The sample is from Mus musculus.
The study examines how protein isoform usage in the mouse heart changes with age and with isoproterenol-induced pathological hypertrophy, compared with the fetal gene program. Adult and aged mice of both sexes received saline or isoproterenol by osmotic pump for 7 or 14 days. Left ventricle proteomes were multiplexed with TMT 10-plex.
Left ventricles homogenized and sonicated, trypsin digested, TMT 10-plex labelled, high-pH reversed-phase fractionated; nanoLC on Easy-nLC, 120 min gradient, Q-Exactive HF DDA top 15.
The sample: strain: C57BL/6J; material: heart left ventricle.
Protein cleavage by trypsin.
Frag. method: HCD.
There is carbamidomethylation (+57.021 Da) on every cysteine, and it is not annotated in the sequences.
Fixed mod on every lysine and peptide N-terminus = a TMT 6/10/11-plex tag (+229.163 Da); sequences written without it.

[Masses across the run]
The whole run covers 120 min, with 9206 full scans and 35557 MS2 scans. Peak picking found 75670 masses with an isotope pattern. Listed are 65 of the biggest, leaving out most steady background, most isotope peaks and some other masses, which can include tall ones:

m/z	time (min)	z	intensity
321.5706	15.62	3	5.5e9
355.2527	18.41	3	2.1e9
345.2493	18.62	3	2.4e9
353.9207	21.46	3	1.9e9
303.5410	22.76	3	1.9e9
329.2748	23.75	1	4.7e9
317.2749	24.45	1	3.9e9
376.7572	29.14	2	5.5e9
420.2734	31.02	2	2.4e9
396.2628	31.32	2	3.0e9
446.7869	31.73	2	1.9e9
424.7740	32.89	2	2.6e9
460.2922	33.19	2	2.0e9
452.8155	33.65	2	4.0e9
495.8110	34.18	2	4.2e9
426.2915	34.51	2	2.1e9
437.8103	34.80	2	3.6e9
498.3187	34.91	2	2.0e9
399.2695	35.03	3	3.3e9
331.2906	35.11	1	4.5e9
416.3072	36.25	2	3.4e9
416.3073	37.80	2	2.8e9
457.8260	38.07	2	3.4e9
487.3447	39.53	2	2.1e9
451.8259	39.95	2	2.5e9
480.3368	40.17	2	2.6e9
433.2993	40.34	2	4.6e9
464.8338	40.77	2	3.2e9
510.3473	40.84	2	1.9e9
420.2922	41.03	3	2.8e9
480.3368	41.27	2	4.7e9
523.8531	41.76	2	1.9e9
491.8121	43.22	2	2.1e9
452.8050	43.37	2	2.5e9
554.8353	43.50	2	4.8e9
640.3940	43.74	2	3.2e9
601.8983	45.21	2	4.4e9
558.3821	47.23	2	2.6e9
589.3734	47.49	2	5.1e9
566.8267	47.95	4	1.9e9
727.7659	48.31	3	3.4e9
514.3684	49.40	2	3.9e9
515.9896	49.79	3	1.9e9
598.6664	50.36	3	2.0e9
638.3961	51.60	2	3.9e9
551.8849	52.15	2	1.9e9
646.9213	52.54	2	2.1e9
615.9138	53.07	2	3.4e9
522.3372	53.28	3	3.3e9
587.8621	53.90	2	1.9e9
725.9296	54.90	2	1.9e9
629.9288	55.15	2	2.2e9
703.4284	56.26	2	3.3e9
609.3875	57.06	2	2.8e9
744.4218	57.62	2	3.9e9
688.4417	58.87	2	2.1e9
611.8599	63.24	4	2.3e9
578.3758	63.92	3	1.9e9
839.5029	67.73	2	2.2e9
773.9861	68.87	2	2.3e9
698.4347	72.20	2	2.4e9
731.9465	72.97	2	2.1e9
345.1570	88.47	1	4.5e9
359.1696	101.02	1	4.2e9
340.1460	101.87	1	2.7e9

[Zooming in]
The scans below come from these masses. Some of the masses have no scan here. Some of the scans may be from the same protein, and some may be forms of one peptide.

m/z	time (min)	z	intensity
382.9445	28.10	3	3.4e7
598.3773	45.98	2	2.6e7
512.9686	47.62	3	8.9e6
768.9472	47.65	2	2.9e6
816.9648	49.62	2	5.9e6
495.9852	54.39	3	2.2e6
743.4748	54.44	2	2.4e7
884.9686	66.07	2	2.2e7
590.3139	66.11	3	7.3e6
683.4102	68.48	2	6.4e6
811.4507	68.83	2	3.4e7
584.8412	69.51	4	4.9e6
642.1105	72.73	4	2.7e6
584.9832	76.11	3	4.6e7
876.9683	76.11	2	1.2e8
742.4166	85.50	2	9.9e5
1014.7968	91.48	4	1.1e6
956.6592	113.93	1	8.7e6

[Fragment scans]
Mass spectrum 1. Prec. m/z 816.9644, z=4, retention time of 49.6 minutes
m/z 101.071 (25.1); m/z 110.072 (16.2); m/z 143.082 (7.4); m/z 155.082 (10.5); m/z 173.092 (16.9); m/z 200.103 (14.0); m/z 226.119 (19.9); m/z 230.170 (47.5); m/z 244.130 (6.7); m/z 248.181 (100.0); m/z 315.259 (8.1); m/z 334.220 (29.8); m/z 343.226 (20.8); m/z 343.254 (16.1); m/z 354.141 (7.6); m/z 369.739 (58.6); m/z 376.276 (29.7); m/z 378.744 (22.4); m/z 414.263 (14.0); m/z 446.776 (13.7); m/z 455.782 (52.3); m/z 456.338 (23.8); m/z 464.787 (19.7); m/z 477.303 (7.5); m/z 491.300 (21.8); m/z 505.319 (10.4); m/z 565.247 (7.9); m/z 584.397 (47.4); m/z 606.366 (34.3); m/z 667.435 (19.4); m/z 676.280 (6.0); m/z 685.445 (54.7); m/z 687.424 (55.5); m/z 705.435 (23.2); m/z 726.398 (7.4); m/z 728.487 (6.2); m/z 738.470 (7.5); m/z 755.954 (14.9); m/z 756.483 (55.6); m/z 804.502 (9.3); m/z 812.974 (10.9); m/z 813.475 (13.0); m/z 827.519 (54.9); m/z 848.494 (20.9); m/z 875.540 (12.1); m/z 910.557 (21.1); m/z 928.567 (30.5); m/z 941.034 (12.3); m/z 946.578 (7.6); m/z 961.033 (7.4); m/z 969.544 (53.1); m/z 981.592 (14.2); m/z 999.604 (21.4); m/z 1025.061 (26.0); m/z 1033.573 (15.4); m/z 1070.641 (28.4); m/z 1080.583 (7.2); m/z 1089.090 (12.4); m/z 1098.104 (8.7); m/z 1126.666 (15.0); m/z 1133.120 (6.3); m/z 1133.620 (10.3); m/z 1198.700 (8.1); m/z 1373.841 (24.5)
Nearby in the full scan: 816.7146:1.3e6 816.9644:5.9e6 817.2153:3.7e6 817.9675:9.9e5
Plausible peptides:
1. IITRHMAAPLIGQLTRHEIEM[Oxidation]TEK with an M+2 precursor	75%
2. IITRHM[Oxidation]AAPLIGQLTRHEIEMTEK with an M+2 precursor	5%
3. another sequence or form	20%
Same sequence; the site is what is uncertain.
Explained peaks (top candidate): 101.071 imm Q; 110.072 imm H; 230.170 intact tag; 315.259 a1; 343.254 b1; 376.276 y1; 456.338 b2; 491.300 b6++; 505.319 y2; 606.366 y3; 981.592 b6; 1133.120 y18-NH3++; 1133.620 y18-NH3++ 13C

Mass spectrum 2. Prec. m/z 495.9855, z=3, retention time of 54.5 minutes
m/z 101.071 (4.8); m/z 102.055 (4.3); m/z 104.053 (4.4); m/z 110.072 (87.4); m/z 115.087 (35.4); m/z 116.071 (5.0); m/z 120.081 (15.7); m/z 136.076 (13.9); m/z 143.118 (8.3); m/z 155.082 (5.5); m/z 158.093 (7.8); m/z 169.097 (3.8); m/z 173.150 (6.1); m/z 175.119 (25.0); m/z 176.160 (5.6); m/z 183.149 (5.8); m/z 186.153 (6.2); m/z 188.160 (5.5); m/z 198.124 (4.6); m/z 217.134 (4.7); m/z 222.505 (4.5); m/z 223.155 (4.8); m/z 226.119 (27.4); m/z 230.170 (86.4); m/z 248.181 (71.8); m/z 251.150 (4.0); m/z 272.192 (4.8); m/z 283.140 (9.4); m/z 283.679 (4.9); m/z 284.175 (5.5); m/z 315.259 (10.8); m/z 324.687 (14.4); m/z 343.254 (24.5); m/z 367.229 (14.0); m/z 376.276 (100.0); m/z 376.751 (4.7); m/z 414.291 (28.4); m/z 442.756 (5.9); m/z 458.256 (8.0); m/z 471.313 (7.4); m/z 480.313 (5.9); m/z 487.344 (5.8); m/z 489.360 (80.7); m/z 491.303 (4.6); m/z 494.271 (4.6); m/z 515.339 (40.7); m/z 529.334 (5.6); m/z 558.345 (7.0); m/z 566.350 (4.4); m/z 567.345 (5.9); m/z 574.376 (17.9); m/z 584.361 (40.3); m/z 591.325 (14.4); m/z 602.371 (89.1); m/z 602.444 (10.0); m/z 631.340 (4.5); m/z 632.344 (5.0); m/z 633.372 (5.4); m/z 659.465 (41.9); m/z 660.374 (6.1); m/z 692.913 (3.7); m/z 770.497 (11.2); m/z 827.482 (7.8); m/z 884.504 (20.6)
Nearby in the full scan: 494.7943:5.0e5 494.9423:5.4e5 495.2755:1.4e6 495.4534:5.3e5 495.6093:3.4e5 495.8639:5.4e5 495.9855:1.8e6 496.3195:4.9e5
Plausible peptides:
1. LATSPQGLLK	99%
Explained peaks: 101.071 imm Q; 198.124 int. PQ-CO; 226.119 int. PQ; 230.170 intact tag; 283.140 int. PQG; 315.259 a1; 343.254 b1; 376.276 y1; 414.291 b2; 487.344 a3; 489.360 y2; 515.339 b3; 574.376 a4; 584.361 b4-H2O; 602.371 b4; 602.444 y3; 659.465 y4; 770.497 y5-NH3; 827.482 b6; 884.504 b7

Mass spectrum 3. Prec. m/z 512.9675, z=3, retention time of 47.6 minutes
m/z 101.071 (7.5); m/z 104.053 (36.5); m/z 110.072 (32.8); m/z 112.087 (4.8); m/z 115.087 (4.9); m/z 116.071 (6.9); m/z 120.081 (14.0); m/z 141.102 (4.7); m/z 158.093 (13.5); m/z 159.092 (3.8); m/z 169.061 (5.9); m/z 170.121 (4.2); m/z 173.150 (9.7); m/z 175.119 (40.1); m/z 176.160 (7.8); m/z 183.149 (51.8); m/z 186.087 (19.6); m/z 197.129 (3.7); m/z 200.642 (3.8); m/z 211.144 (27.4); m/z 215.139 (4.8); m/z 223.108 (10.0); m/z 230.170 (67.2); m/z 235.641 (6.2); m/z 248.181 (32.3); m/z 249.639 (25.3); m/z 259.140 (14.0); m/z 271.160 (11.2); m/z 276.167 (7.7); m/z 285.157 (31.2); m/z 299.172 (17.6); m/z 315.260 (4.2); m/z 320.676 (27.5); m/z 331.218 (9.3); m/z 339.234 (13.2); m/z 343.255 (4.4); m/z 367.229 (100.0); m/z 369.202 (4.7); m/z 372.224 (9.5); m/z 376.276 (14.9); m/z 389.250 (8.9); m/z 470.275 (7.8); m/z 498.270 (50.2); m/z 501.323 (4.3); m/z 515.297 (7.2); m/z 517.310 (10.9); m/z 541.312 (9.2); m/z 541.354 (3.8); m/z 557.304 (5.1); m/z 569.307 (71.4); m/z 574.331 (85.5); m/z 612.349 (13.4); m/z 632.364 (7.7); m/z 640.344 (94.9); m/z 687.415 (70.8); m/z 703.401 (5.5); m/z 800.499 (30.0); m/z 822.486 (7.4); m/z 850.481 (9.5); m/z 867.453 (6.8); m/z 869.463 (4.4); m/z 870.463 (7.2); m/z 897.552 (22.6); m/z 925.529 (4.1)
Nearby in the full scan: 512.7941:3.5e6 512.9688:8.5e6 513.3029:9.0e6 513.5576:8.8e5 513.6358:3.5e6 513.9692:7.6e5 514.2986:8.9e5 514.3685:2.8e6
Plausible peptides:
1. HMAAPLIGQLTR	99%
Explained peaks: 101.071 imm Q; 104.053 imm M; 110.072 imm H; 112.087 imm R-NH3; 158.093 y1-NH3; 175.119 y1; 183.149 int. PL-CO; 186.087 int. GQ; 197.129 int. LT-H2O; 211.144 int. PL; 215.139 int. LT; 230.170 intact tag; 249.639 b2++; 259.140 y2-NH3; 276.167 y2; 285.157 b3++; 299.172 int. IGQ; 320.676 b4++; 339.234 a1; 367.229 b1; 369.202 b5++; 372.224 y3-NH3; 389.250 y3; 470.275 a2; 498.270 b2; 517.310 y4; 541.312 a3; 557.304 y5-NH3; 569.307 b3; 574.331 y5; 612.349 a4; 640.344 b4; 687.415 y6; 800.499 y7; 822.486 a6; 850.481 b6; 897.552 y8

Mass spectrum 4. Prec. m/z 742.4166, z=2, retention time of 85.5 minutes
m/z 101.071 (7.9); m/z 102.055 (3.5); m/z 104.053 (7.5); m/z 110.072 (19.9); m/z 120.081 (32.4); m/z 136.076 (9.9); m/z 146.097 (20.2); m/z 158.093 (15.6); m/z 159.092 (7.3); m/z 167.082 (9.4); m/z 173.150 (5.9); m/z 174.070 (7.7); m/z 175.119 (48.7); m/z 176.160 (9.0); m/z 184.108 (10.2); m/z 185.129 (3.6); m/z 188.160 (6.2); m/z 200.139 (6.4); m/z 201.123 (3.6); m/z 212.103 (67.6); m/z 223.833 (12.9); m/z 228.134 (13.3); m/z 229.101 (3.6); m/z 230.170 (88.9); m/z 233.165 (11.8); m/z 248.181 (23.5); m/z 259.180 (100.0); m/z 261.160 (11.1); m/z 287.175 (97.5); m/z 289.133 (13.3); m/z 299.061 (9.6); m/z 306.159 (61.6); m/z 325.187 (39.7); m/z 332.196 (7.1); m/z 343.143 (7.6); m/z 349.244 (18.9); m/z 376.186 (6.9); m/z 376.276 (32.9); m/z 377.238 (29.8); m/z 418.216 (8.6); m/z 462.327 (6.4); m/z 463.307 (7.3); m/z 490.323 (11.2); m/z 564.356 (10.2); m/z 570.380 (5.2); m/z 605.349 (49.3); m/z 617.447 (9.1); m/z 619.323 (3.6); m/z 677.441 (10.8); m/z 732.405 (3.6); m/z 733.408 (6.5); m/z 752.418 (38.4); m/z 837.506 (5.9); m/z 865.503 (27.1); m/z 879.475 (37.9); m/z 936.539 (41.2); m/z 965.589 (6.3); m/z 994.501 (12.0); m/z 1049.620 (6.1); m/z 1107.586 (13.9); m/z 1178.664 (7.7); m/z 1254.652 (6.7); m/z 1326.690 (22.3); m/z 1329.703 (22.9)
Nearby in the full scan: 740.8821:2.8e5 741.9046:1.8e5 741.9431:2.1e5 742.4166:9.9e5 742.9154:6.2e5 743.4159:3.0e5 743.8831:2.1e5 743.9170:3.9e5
Plausible peptides:
1. FIDFLAIEMR	99%
Explained peaks: 102.055 imm E; 104.053 imm M; 120.081 imm F; 158.093 y1-NH3; 175.119 y1; 230.170 intact tag; 289.133 y2-NH3; 306.159 y2; 332.196 int. FLA; 349.244 a1; 376.186 int. IDF; 377.238 b1; 462.327 a2; 490.323 b2; 605.349 b3; 619.323 y5; 732.405 y6; 733.408 prec-H2O++; 752.418 b4; 837.506 a5; 865.503 b5; 879.475 y7; 936.539 b6; 994.501 y8; 1049.620 b7; 1107.586 y9; 1178.664 b8

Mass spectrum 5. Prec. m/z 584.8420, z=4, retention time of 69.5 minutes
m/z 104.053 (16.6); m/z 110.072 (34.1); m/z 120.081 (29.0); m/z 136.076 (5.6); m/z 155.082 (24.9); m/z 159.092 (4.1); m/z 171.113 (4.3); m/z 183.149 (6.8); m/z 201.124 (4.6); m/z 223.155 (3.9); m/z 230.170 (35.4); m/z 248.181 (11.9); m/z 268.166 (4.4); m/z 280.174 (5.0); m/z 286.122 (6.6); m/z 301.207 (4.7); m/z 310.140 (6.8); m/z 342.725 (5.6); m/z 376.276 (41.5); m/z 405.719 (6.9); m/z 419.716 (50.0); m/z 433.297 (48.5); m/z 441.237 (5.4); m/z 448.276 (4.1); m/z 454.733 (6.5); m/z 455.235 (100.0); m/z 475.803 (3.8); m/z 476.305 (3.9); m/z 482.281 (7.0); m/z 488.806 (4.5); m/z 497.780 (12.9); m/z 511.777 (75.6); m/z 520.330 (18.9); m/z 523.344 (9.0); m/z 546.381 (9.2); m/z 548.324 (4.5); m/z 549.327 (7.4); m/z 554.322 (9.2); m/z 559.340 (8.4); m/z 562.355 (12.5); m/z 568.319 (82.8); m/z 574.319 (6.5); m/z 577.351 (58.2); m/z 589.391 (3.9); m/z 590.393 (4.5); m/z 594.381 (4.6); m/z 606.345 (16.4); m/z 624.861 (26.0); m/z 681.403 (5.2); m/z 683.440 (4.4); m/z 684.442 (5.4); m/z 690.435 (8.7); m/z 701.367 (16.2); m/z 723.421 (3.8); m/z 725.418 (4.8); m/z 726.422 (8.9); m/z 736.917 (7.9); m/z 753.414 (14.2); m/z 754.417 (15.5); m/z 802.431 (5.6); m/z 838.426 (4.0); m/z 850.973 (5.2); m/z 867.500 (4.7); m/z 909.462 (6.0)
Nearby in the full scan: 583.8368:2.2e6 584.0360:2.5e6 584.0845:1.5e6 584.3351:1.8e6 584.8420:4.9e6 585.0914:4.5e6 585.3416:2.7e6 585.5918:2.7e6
Plausible peptides:
1. VGEGEHAILLLPGMLGSGK	99%
Explained peaks: 104.053 imm M; 110.072 imm H; 155.082 int. PG; 171.113 int. LG; 230.170 intact tag; 268.166 int. LPG; 280.174 y4-H2O++; 286.122 int. PGM; 376.276 y1; 419.716 b6++; 433.297 y2; 455.235 b7++; 511.777 b8++; 520.330 y3; 559.340 y4-H2O; 568.319 b9++; 577.351 y4; 624.861 b10++; 681.403 b11++; 690.435 y5; 701.367 b5; 838.426 b6; 909.462 b7

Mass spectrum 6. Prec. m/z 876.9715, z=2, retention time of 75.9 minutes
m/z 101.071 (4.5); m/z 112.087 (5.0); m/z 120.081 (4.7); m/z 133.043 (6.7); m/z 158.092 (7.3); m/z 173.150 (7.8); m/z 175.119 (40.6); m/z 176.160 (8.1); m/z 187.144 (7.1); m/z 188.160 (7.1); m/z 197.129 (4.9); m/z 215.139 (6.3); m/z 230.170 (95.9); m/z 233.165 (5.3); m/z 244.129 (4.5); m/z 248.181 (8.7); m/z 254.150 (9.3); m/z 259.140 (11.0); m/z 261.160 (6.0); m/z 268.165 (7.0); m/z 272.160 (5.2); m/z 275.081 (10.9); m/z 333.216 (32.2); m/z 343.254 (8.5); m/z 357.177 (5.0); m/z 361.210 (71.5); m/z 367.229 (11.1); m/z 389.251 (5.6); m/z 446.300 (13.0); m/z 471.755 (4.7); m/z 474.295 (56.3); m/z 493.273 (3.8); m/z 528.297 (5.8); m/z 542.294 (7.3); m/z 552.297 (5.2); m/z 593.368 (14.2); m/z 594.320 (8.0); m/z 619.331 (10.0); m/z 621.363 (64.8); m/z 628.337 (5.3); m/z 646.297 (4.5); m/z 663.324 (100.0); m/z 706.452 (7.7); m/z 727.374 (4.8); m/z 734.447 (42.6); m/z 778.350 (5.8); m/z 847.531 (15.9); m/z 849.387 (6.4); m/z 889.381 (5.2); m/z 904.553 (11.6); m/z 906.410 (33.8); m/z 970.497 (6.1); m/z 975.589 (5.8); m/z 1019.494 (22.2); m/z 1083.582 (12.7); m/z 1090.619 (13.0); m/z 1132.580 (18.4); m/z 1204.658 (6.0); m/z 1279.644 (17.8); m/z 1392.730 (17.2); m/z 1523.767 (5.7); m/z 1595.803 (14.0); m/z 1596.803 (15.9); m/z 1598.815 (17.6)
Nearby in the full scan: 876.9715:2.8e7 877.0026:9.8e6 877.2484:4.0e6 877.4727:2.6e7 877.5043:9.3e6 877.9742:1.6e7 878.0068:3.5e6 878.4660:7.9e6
Plausible peptides:
1. MLFLLGADGGCITR	99%
Explained peaks: 112.087 imm R-NH3; 120.081 imm F; 133.043 imm C(cam); 158.092 y1-NH3; 175.119 y1; 187.144 int. IT-CO; 197.129 int. IT-H2O; 215.139 int. IT; 230.170 intact tag; 233.165 int. LF-CO; 259.140 y2-NH3; 261.160 int. LF; 275.081 int. GGC; 333.216 a1; 357.177 int. LGAD; 361.210 b1; 389.251 y3; 446.300 a2; 474.295 b2; 593.368 a3; 621.363 b3; 646.297 y6-NH3; 663.324 y6; 706.452 a4; 734.447 b4; 778.350 y7; 847.531 b5; 849.387 y8; 889.381 y9-NH3; 904.553 b6; 906.410 y9; 975.589 b7; 1019.494 y10; 1090.619 b8; 1132.580 y11; 1204.658 b10; 1279.644 y12; 1392.730 y13

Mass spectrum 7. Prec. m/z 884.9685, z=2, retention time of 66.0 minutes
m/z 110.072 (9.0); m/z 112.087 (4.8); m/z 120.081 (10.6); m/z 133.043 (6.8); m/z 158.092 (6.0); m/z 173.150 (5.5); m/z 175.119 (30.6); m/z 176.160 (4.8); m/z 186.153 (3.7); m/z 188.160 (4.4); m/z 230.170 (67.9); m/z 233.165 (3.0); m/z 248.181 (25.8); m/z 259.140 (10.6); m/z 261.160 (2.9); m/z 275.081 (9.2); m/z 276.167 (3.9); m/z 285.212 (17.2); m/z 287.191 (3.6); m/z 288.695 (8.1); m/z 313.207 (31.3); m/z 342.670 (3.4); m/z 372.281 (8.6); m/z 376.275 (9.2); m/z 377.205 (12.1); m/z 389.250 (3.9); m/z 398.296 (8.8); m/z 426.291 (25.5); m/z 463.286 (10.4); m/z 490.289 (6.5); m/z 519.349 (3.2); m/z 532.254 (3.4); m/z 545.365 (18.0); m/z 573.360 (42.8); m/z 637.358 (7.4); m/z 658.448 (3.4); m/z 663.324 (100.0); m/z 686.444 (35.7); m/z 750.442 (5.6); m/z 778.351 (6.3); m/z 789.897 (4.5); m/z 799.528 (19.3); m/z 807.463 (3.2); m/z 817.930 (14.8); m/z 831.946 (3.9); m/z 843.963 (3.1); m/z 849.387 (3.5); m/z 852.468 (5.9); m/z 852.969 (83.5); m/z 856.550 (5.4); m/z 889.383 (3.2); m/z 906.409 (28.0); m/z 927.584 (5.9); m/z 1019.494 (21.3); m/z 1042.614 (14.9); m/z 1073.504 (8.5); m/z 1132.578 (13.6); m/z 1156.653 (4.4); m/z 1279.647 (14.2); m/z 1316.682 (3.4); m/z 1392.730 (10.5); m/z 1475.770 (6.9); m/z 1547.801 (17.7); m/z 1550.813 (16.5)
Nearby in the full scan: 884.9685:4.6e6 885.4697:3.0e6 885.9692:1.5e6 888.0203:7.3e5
Against scan 6, the neutral mass is about 15.99 Da heavier. Shared peaks include scan 6's y6, y7, y8, y9, y10, y11, y12 and y13. Moved by the same mass: scan 6's b1 to 377.205, b2 to 490.289, b3 to 637.358, b4 to 750.442.
Plausible peptides:
1. M[Oxidation]LFLLGADGGCITR	99%
Explained peaks: 112.087 imm R-NH3; 120.081 imm F; 133.043 imm C(cam); 158.092 y1-NH3; 175.119 y1; 230.170 intact tag; 259.140 y2-NH3; 275.081 int. GGC; 276.167 y2; 377.205 b1; 389.250 y3; 426.291 b2-CH4SO; 490.289 b2; 532.254 y4-NH3; 573.360 b3-CH4SO; 637.358 b3; 663.324 y6; 686.444 b4-CH4SO; 750.442 b4; 778.351 y7; 799.528 b5-CH4SO; 849.387 y8; 852.969 prec-CH4SO++; 856.550 b6-CH4SO; 889.383 y9-NH3; 906.409 y9; 927.584 b7-CH4SO; 1019.494 y10; 1042.614 b8-CH4SO; 1132.578 y11; 1156.653 b10-CH4SO; 1279.647 y12; 1316.682 b11-CH4SO; 1392.730 y13; 1475.770 b12-H2O

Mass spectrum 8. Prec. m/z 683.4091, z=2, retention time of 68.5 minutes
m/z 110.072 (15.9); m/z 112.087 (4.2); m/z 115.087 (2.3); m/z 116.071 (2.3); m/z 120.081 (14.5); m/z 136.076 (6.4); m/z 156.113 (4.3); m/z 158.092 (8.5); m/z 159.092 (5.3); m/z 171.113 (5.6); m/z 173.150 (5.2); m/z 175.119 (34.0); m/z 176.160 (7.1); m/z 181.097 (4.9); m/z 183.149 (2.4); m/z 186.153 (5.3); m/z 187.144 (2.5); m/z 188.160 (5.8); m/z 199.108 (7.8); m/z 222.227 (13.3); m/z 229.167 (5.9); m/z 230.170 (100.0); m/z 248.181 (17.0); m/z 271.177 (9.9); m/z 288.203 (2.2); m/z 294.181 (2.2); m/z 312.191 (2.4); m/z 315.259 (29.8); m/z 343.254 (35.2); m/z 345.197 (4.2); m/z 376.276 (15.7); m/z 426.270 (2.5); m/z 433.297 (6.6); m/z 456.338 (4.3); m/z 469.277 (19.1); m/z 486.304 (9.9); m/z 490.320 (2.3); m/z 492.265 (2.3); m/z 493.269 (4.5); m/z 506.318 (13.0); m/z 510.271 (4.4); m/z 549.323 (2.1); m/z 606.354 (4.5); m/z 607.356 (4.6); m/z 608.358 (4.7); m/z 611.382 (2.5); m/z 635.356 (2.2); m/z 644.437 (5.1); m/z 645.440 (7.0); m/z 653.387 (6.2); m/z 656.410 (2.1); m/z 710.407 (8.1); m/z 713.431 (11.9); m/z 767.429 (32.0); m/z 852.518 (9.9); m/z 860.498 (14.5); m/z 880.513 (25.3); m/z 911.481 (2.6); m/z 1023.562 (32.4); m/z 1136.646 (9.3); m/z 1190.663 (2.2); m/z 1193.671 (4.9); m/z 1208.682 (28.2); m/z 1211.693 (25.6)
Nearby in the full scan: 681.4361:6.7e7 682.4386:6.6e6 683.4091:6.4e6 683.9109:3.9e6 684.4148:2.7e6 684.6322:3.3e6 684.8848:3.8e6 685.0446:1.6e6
Plausible peptides:
1. IYFGGLPTLR	99%
Explained peaks: 112.087 imm R-NH3; 120.081 imm F; 136.076 imm Y; 158.092 y1-NH3; 171.113 int. GL; 175.119 y1; 181.097 int. PT-H2O; 199.108 int. PT; 230.170 intact tag; 271.177 y2-NH3; 288.203 y2; 294.181 int. LPT-H2O; 312.191 int. LPT; 315.259 a1; 343.254 b1; 469.277 y4-NH3; 486.304 y4; 506.318 b2; 653.387 b3; 656.410 y6; 710.407 b4; 713.431 y7; 767.429 b5; 852.518 a6; 860.498 y8; 880.513 b6; 1023.562 y9

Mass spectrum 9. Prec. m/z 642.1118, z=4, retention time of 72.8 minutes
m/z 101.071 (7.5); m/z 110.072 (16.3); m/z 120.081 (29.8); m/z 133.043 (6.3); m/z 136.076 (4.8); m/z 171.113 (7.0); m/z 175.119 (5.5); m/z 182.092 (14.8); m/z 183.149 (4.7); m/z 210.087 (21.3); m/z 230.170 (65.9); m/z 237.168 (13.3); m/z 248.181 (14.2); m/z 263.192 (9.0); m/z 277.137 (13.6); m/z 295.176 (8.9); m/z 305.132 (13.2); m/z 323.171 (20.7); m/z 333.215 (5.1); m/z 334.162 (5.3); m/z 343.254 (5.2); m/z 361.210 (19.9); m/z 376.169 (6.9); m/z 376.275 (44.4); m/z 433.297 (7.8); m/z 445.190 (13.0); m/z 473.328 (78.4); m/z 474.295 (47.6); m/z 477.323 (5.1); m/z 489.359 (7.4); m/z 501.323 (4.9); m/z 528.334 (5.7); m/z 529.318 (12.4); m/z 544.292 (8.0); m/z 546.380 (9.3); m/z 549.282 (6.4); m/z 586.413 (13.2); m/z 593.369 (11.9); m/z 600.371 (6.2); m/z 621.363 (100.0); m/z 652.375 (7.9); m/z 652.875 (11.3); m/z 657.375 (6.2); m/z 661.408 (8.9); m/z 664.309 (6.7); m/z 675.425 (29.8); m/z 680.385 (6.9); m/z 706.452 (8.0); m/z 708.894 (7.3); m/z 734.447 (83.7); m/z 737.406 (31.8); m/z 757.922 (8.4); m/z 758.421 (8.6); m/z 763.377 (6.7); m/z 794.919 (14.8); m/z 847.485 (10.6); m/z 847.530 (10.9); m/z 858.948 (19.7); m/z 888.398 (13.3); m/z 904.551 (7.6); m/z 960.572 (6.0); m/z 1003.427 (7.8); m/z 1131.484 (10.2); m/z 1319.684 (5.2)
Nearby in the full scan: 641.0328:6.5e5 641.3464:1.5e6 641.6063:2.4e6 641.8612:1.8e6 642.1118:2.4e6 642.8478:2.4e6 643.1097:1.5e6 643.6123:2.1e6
Plausible peptides:
1. MLFLLGADGGCITRQDLPK with an M+2 precursor	99%
Explained peaks: 101.071 imm Q; 120.081 imm F; 133.043 imm C(cam); 171.113 int. LG; 230.170 intact tag; 237.168 y2++; 333.215 a1; 361.210 b1; 376.275 y1; 473.328 y2; 474.295 b2; 586.413 y3; 593.369 a3; 600.371 y8++; 621.363 b3; 680.385 y9++; 706.452 a4; 708.894 y10++; 734.447 b4; 737.406 y11++; 794.919 y12++; 847.530 b5; 858.948 y14++; 904.551 b6

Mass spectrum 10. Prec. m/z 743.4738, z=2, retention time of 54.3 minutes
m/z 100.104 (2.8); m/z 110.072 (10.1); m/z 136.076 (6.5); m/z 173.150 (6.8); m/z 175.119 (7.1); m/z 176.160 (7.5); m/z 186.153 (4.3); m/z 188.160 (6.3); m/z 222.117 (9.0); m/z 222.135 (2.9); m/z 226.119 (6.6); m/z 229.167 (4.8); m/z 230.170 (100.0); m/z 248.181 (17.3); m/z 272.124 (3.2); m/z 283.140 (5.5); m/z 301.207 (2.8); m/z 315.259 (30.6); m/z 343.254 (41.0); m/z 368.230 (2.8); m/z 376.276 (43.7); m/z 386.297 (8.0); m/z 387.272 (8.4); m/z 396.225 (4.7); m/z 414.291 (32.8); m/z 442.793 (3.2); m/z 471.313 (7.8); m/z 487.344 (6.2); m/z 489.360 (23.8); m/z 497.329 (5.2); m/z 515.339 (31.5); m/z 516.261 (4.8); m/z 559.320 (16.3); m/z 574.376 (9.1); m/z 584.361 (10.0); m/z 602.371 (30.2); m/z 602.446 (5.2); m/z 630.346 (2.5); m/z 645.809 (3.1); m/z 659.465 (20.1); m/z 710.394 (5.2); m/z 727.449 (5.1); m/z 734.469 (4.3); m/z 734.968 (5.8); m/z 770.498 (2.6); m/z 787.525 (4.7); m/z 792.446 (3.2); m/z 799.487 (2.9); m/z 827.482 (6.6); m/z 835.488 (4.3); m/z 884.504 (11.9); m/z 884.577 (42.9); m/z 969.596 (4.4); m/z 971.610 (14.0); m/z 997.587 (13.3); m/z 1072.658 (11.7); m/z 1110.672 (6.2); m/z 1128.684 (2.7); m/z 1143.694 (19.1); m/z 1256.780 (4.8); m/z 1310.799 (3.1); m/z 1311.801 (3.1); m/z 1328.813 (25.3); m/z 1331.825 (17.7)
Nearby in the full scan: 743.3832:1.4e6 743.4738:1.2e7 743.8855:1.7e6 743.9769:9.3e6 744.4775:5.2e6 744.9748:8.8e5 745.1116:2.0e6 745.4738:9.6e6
The same neutral mass as scan 2, in a different charge state and at about the same time. Recurring here: scan 2's b3, b4, b6, b7, y1, y2, y3 and y4.
Plausible peptides:
1. LATSPQGLLK	99%
Explained peaks: 226.119 int. PQ; 230.170 intact tag; 283.140 int. PQG; 315.259 a1; 343.254 b1; 376.276 y1; 386.297 a2; 396.225 int. PQGL; 414.291 b2; 442.793 y6++; 487.344 a3; 489.360 y2; 497.329 b3-H2O; 515.339 b3; 574.376 a4; 584.361 b4-H2O; 602.371 b4; 602.446 y3; 659.465 y4; 734.469 prec-H2O++; 734.968 prec-NH3++; 770.498 y5-NH3; 787.525 y5; 799.487 a6; 827.482 b6; 884.504 b7; 884.577 y6; 969.596 a8; 971.610 y7; 997.587 b8; 1072.658 y8; 1110.672 b9; 1143.694 y9

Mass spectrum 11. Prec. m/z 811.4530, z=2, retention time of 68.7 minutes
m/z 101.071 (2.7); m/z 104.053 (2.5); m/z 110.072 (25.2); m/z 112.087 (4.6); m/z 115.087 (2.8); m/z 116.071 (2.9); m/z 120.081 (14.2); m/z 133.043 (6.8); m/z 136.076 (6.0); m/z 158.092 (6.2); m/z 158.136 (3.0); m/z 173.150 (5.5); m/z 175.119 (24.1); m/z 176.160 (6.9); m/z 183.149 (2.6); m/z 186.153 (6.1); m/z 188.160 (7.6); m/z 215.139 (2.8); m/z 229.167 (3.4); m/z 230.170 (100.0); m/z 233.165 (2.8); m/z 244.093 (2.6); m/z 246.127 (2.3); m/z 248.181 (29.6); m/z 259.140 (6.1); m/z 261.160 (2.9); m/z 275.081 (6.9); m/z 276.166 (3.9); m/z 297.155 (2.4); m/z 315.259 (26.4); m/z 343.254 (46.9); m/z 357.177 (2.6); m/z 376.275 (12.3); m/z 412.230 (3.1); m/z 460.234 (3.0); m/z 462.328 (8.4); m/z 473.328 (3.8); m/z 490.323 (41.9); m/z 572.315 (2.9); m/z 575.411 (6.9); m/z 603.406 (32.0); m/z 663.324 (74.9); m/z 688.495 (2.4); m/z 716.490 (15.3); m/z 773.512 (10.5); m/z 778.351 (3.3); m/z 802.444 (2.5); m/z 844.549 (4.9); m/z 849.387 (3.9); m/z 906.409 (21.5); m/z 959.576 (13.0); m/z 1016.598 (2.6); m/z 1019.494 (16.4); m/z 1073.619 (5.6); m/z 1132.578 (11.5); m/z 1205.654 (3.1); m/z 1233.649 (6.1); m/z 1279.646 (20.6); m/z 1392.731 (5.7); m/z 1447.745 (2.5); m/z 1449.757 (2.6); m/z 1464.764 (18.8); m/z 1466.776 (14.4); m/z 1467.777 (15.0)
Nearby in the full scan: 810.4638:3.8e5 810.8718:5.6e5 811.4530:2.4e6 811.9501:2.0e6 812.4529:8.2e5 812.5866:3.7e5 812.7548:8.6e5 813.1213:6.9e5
Compared with scan 6, the neutral mass is about 131.04 Da lighter. The peaks in common include that scan's y1, y6, y7, y8, y9, y10, y11 and y12. Shifted by that mass: that scan's b2 to 343.254 (b1 here), b3 to 490.323 (b2 here), b4 to 603.406 (b3 here), b5 to 716.490 (b4 here), b6 to 773.512 (b5 here).
Plausible peptides:
1. LFLLGADGGCITR	99%
Explained peaks: 112.087 imm R-NH3; 120.081 imm F; 133.043 imm C(cam); 158.092 y1-NH3; 175.119 y1; 215.139 int. IT; 230.170 intact tag; 233.165 int. FL-CO; 244.093 int. GAD; 259.140 y2-NH3; 261.160 int. FL; 275.081 int. GGC; 276.166 y2; 315.259 a1; 343.254 b1; 357.177 int. LGAD; 462.328 a2; 490.323 b2; 575.411 a3; 603.406 b3; 663.324 y6; 688.495 a4; 716.490 b4; 773.512 b5; 778.351 y7; 802.444 prec-H2O++; 844.549 b6; 849.387 y8; 906.409 y9; 959.576 b7; 1016.598 b8; 1019.494 y10; 1073.619 b9; 1132.578 y11; 1205.654 a10; 1233.649 b10; 1279.646 y12

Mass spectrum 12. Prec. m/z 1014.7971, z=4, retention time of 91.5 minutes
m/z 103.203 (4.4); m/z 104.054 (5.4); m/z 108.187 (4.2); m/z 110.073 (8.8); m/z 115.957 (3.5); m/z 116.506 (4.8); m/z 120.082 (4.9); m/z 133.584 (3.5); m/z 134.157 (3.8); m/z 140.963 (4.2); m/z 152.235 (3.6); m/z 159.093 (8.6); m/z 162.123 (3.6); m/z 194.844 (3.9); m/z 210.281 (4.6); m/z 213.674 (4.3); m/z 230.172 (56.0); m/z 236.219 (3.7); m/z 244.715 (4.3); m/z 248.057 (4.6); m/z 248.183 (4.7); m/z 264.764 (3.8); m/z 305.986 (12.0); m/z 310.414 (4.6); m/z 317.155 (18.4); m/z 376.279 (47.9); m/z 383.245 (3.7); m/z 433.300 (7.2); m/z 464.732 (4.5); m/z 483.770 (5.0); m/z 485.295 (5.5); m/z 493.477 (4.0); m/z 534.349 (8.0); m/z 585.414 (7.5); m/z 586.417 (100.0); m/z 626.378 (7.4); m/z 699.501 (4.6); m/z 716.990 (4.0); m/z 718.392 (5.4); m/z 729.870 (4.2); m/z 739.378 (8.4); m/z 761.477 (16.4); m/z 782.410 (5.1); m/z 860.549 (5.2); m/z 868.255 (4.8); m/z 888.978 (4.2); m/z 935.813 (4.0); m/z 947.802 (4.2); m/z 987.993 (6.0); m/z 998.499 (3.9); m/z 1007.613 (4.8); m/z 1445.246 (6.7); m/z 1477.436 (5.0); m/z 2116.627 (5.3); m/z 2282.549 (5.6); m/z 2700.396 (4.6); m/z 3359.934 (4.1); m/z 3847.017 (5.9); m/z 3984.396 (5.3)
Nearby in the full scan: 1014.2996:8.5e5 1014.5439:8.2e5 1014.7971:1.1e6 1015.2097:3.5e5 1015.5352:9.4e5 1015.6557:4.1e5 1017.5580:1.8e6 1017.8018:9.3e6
Plausible peptides:
1. ASMVPSTYHSVSPPGYTILDVDANAMLFVGGLTGK with an M+2 precursor	55%
2. ASMVPSTYHSVSPPGYTILDVDAN[Deamidated]AMLFVGGLTGK with an M+1 precursor	5%
3. another sequence or form	40%
Deamidation and a 13C precursor both add about 1 Da.
Explained peaks (top candidate): 104.054 imm M; 110.073 imm H; 120.082 imm F; 230.172 intact tag; 376.279 y1; 433.300 y2; 534.349 y3; 626.378 y10++; 729.870 b12-H2O++; 761.477 y6; 860.549 y7; 1007.613 y8

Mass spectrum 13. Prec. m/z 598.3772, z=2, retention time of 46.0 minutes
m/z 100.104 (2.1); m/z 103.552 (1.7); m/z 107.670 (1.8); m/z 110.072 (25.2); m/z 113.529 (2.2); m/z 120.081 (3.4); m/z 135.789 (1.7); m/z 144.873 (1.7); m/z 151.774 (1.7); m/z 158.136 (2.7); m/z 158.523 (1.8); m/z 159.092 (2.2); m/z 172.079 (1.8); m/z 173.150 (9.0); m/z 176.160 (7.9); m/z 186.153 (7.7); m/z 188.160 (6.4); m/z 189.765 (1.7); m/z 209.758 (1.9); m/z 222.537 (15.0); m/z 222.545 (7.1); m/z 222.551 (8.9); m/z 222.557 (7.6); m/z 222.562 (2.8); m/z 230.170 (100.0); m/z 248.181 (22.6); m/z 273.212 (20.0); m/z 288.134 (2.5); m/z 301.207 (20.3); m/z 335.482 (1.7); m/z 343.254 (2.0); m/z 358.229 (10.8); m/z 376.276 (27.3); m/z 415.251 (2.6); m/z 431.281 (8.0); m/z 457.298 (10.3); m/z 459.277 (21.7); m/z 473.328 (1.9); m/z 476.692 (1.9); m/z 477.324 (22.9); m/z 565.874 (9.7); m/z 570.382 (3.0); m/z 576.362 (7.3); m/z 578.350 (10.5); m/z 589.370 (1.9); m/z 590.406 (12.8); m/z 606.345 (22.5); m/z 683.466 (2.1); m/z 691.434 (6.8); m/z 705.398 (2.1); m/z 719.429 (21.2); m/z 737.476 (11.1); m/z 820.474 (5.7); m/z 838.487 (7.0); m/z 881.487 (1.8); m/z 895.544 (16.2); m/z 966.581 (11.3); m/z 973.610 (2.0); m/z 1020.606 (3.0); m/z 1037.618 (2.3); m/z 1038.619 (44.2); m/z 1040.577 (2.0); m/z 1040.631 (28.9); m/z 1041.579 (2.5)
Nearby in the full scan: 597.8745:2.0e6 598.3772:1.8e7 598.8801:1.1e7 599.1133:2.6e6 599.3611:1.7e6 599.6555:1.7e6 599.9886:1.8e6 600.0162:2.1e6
Plausible peptides:
1. AGTFLTK	99%
Explained peaks: 120.081 imm F; 230.170 intact tag; 273.212 a1; 301.207 b1; 358.229 b2; 376.276 y1; 431.281 a3; 459.277 b3; 477.324 y2; 578.350 a4; 589.370 prec-H2O++; 590.406 y3; 606.345 b4; 691.434 a5; 719.429 b5; 737.476 y4; 820.474 b6; 895.544 y6

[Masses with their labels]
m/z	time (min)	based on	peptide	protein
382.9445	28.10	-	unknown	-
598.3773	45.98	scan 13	AGTFLTK	Lama2
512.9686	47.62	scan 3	HMAAPLIGQLTR	Lama2
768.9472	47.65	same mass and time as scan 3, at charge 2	HMAAPLIGQLTR	Lama2
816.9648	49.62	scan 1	IITRHMAAPLIGQLTRHEIEM[Oxidation]TEK with an M+2 precursor (uncertain)	Lama2, if the peptide is right
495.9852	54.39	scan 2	LATSPQGLLK	Lama2
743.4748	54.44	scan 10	LATSPQGLLK	Lama2
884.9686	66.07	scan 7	M[Oxidation]LFLLGADGGCITR	Ndufs1
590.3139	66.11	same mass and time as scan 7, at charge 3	M[Oxidation]LFLLGADGGCITR	Ndufs1
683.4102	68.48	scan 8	IYFGGLPTLR	Lama2
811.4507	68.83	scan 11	LFLLGADGGCITR	Ndufs1
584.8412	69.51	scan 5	VGEGEHAILLLPGMLGSGK	Bphl
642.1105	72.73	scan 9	MLFLLGADGGCITRQDLPK with an M+2 precursor	Ndufs1
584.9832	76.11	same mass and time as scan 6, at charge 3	MLFLLGADGGCITR	Ndufs1
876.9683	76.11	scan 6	MLFLLGADGGCITR	Ndufs1
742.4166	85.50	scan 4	FIDFLAIEMR	Lama2
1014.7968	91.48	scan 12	ASMVPSTYHSVSPPGYTILDVDANAMLFVGGLTGK with an M+2 precursor (uncertain)	Lama2, if the peptide is right
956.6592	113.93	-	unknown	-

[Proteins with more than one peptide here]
- Scans 2, 3, 4, 8, 10 and 13: 5 peptides of Laminin subunit alpha-2 (Lama2, Q60675). These scans cover residues 328-334, 1286-1297, 1951-1960, 2187-2196 and 2464-2473 of its 3118 residues. Scans 1 and 12 may belong here too.
- Scans 6, 7, 9 and 11: 3 peptides of NADH-ubiquinone oxidoreductase 75 kDa subunit, mitochondrial (Ndufs1, Q91VD9). These scans cover residues 544-562 of its 727 residues.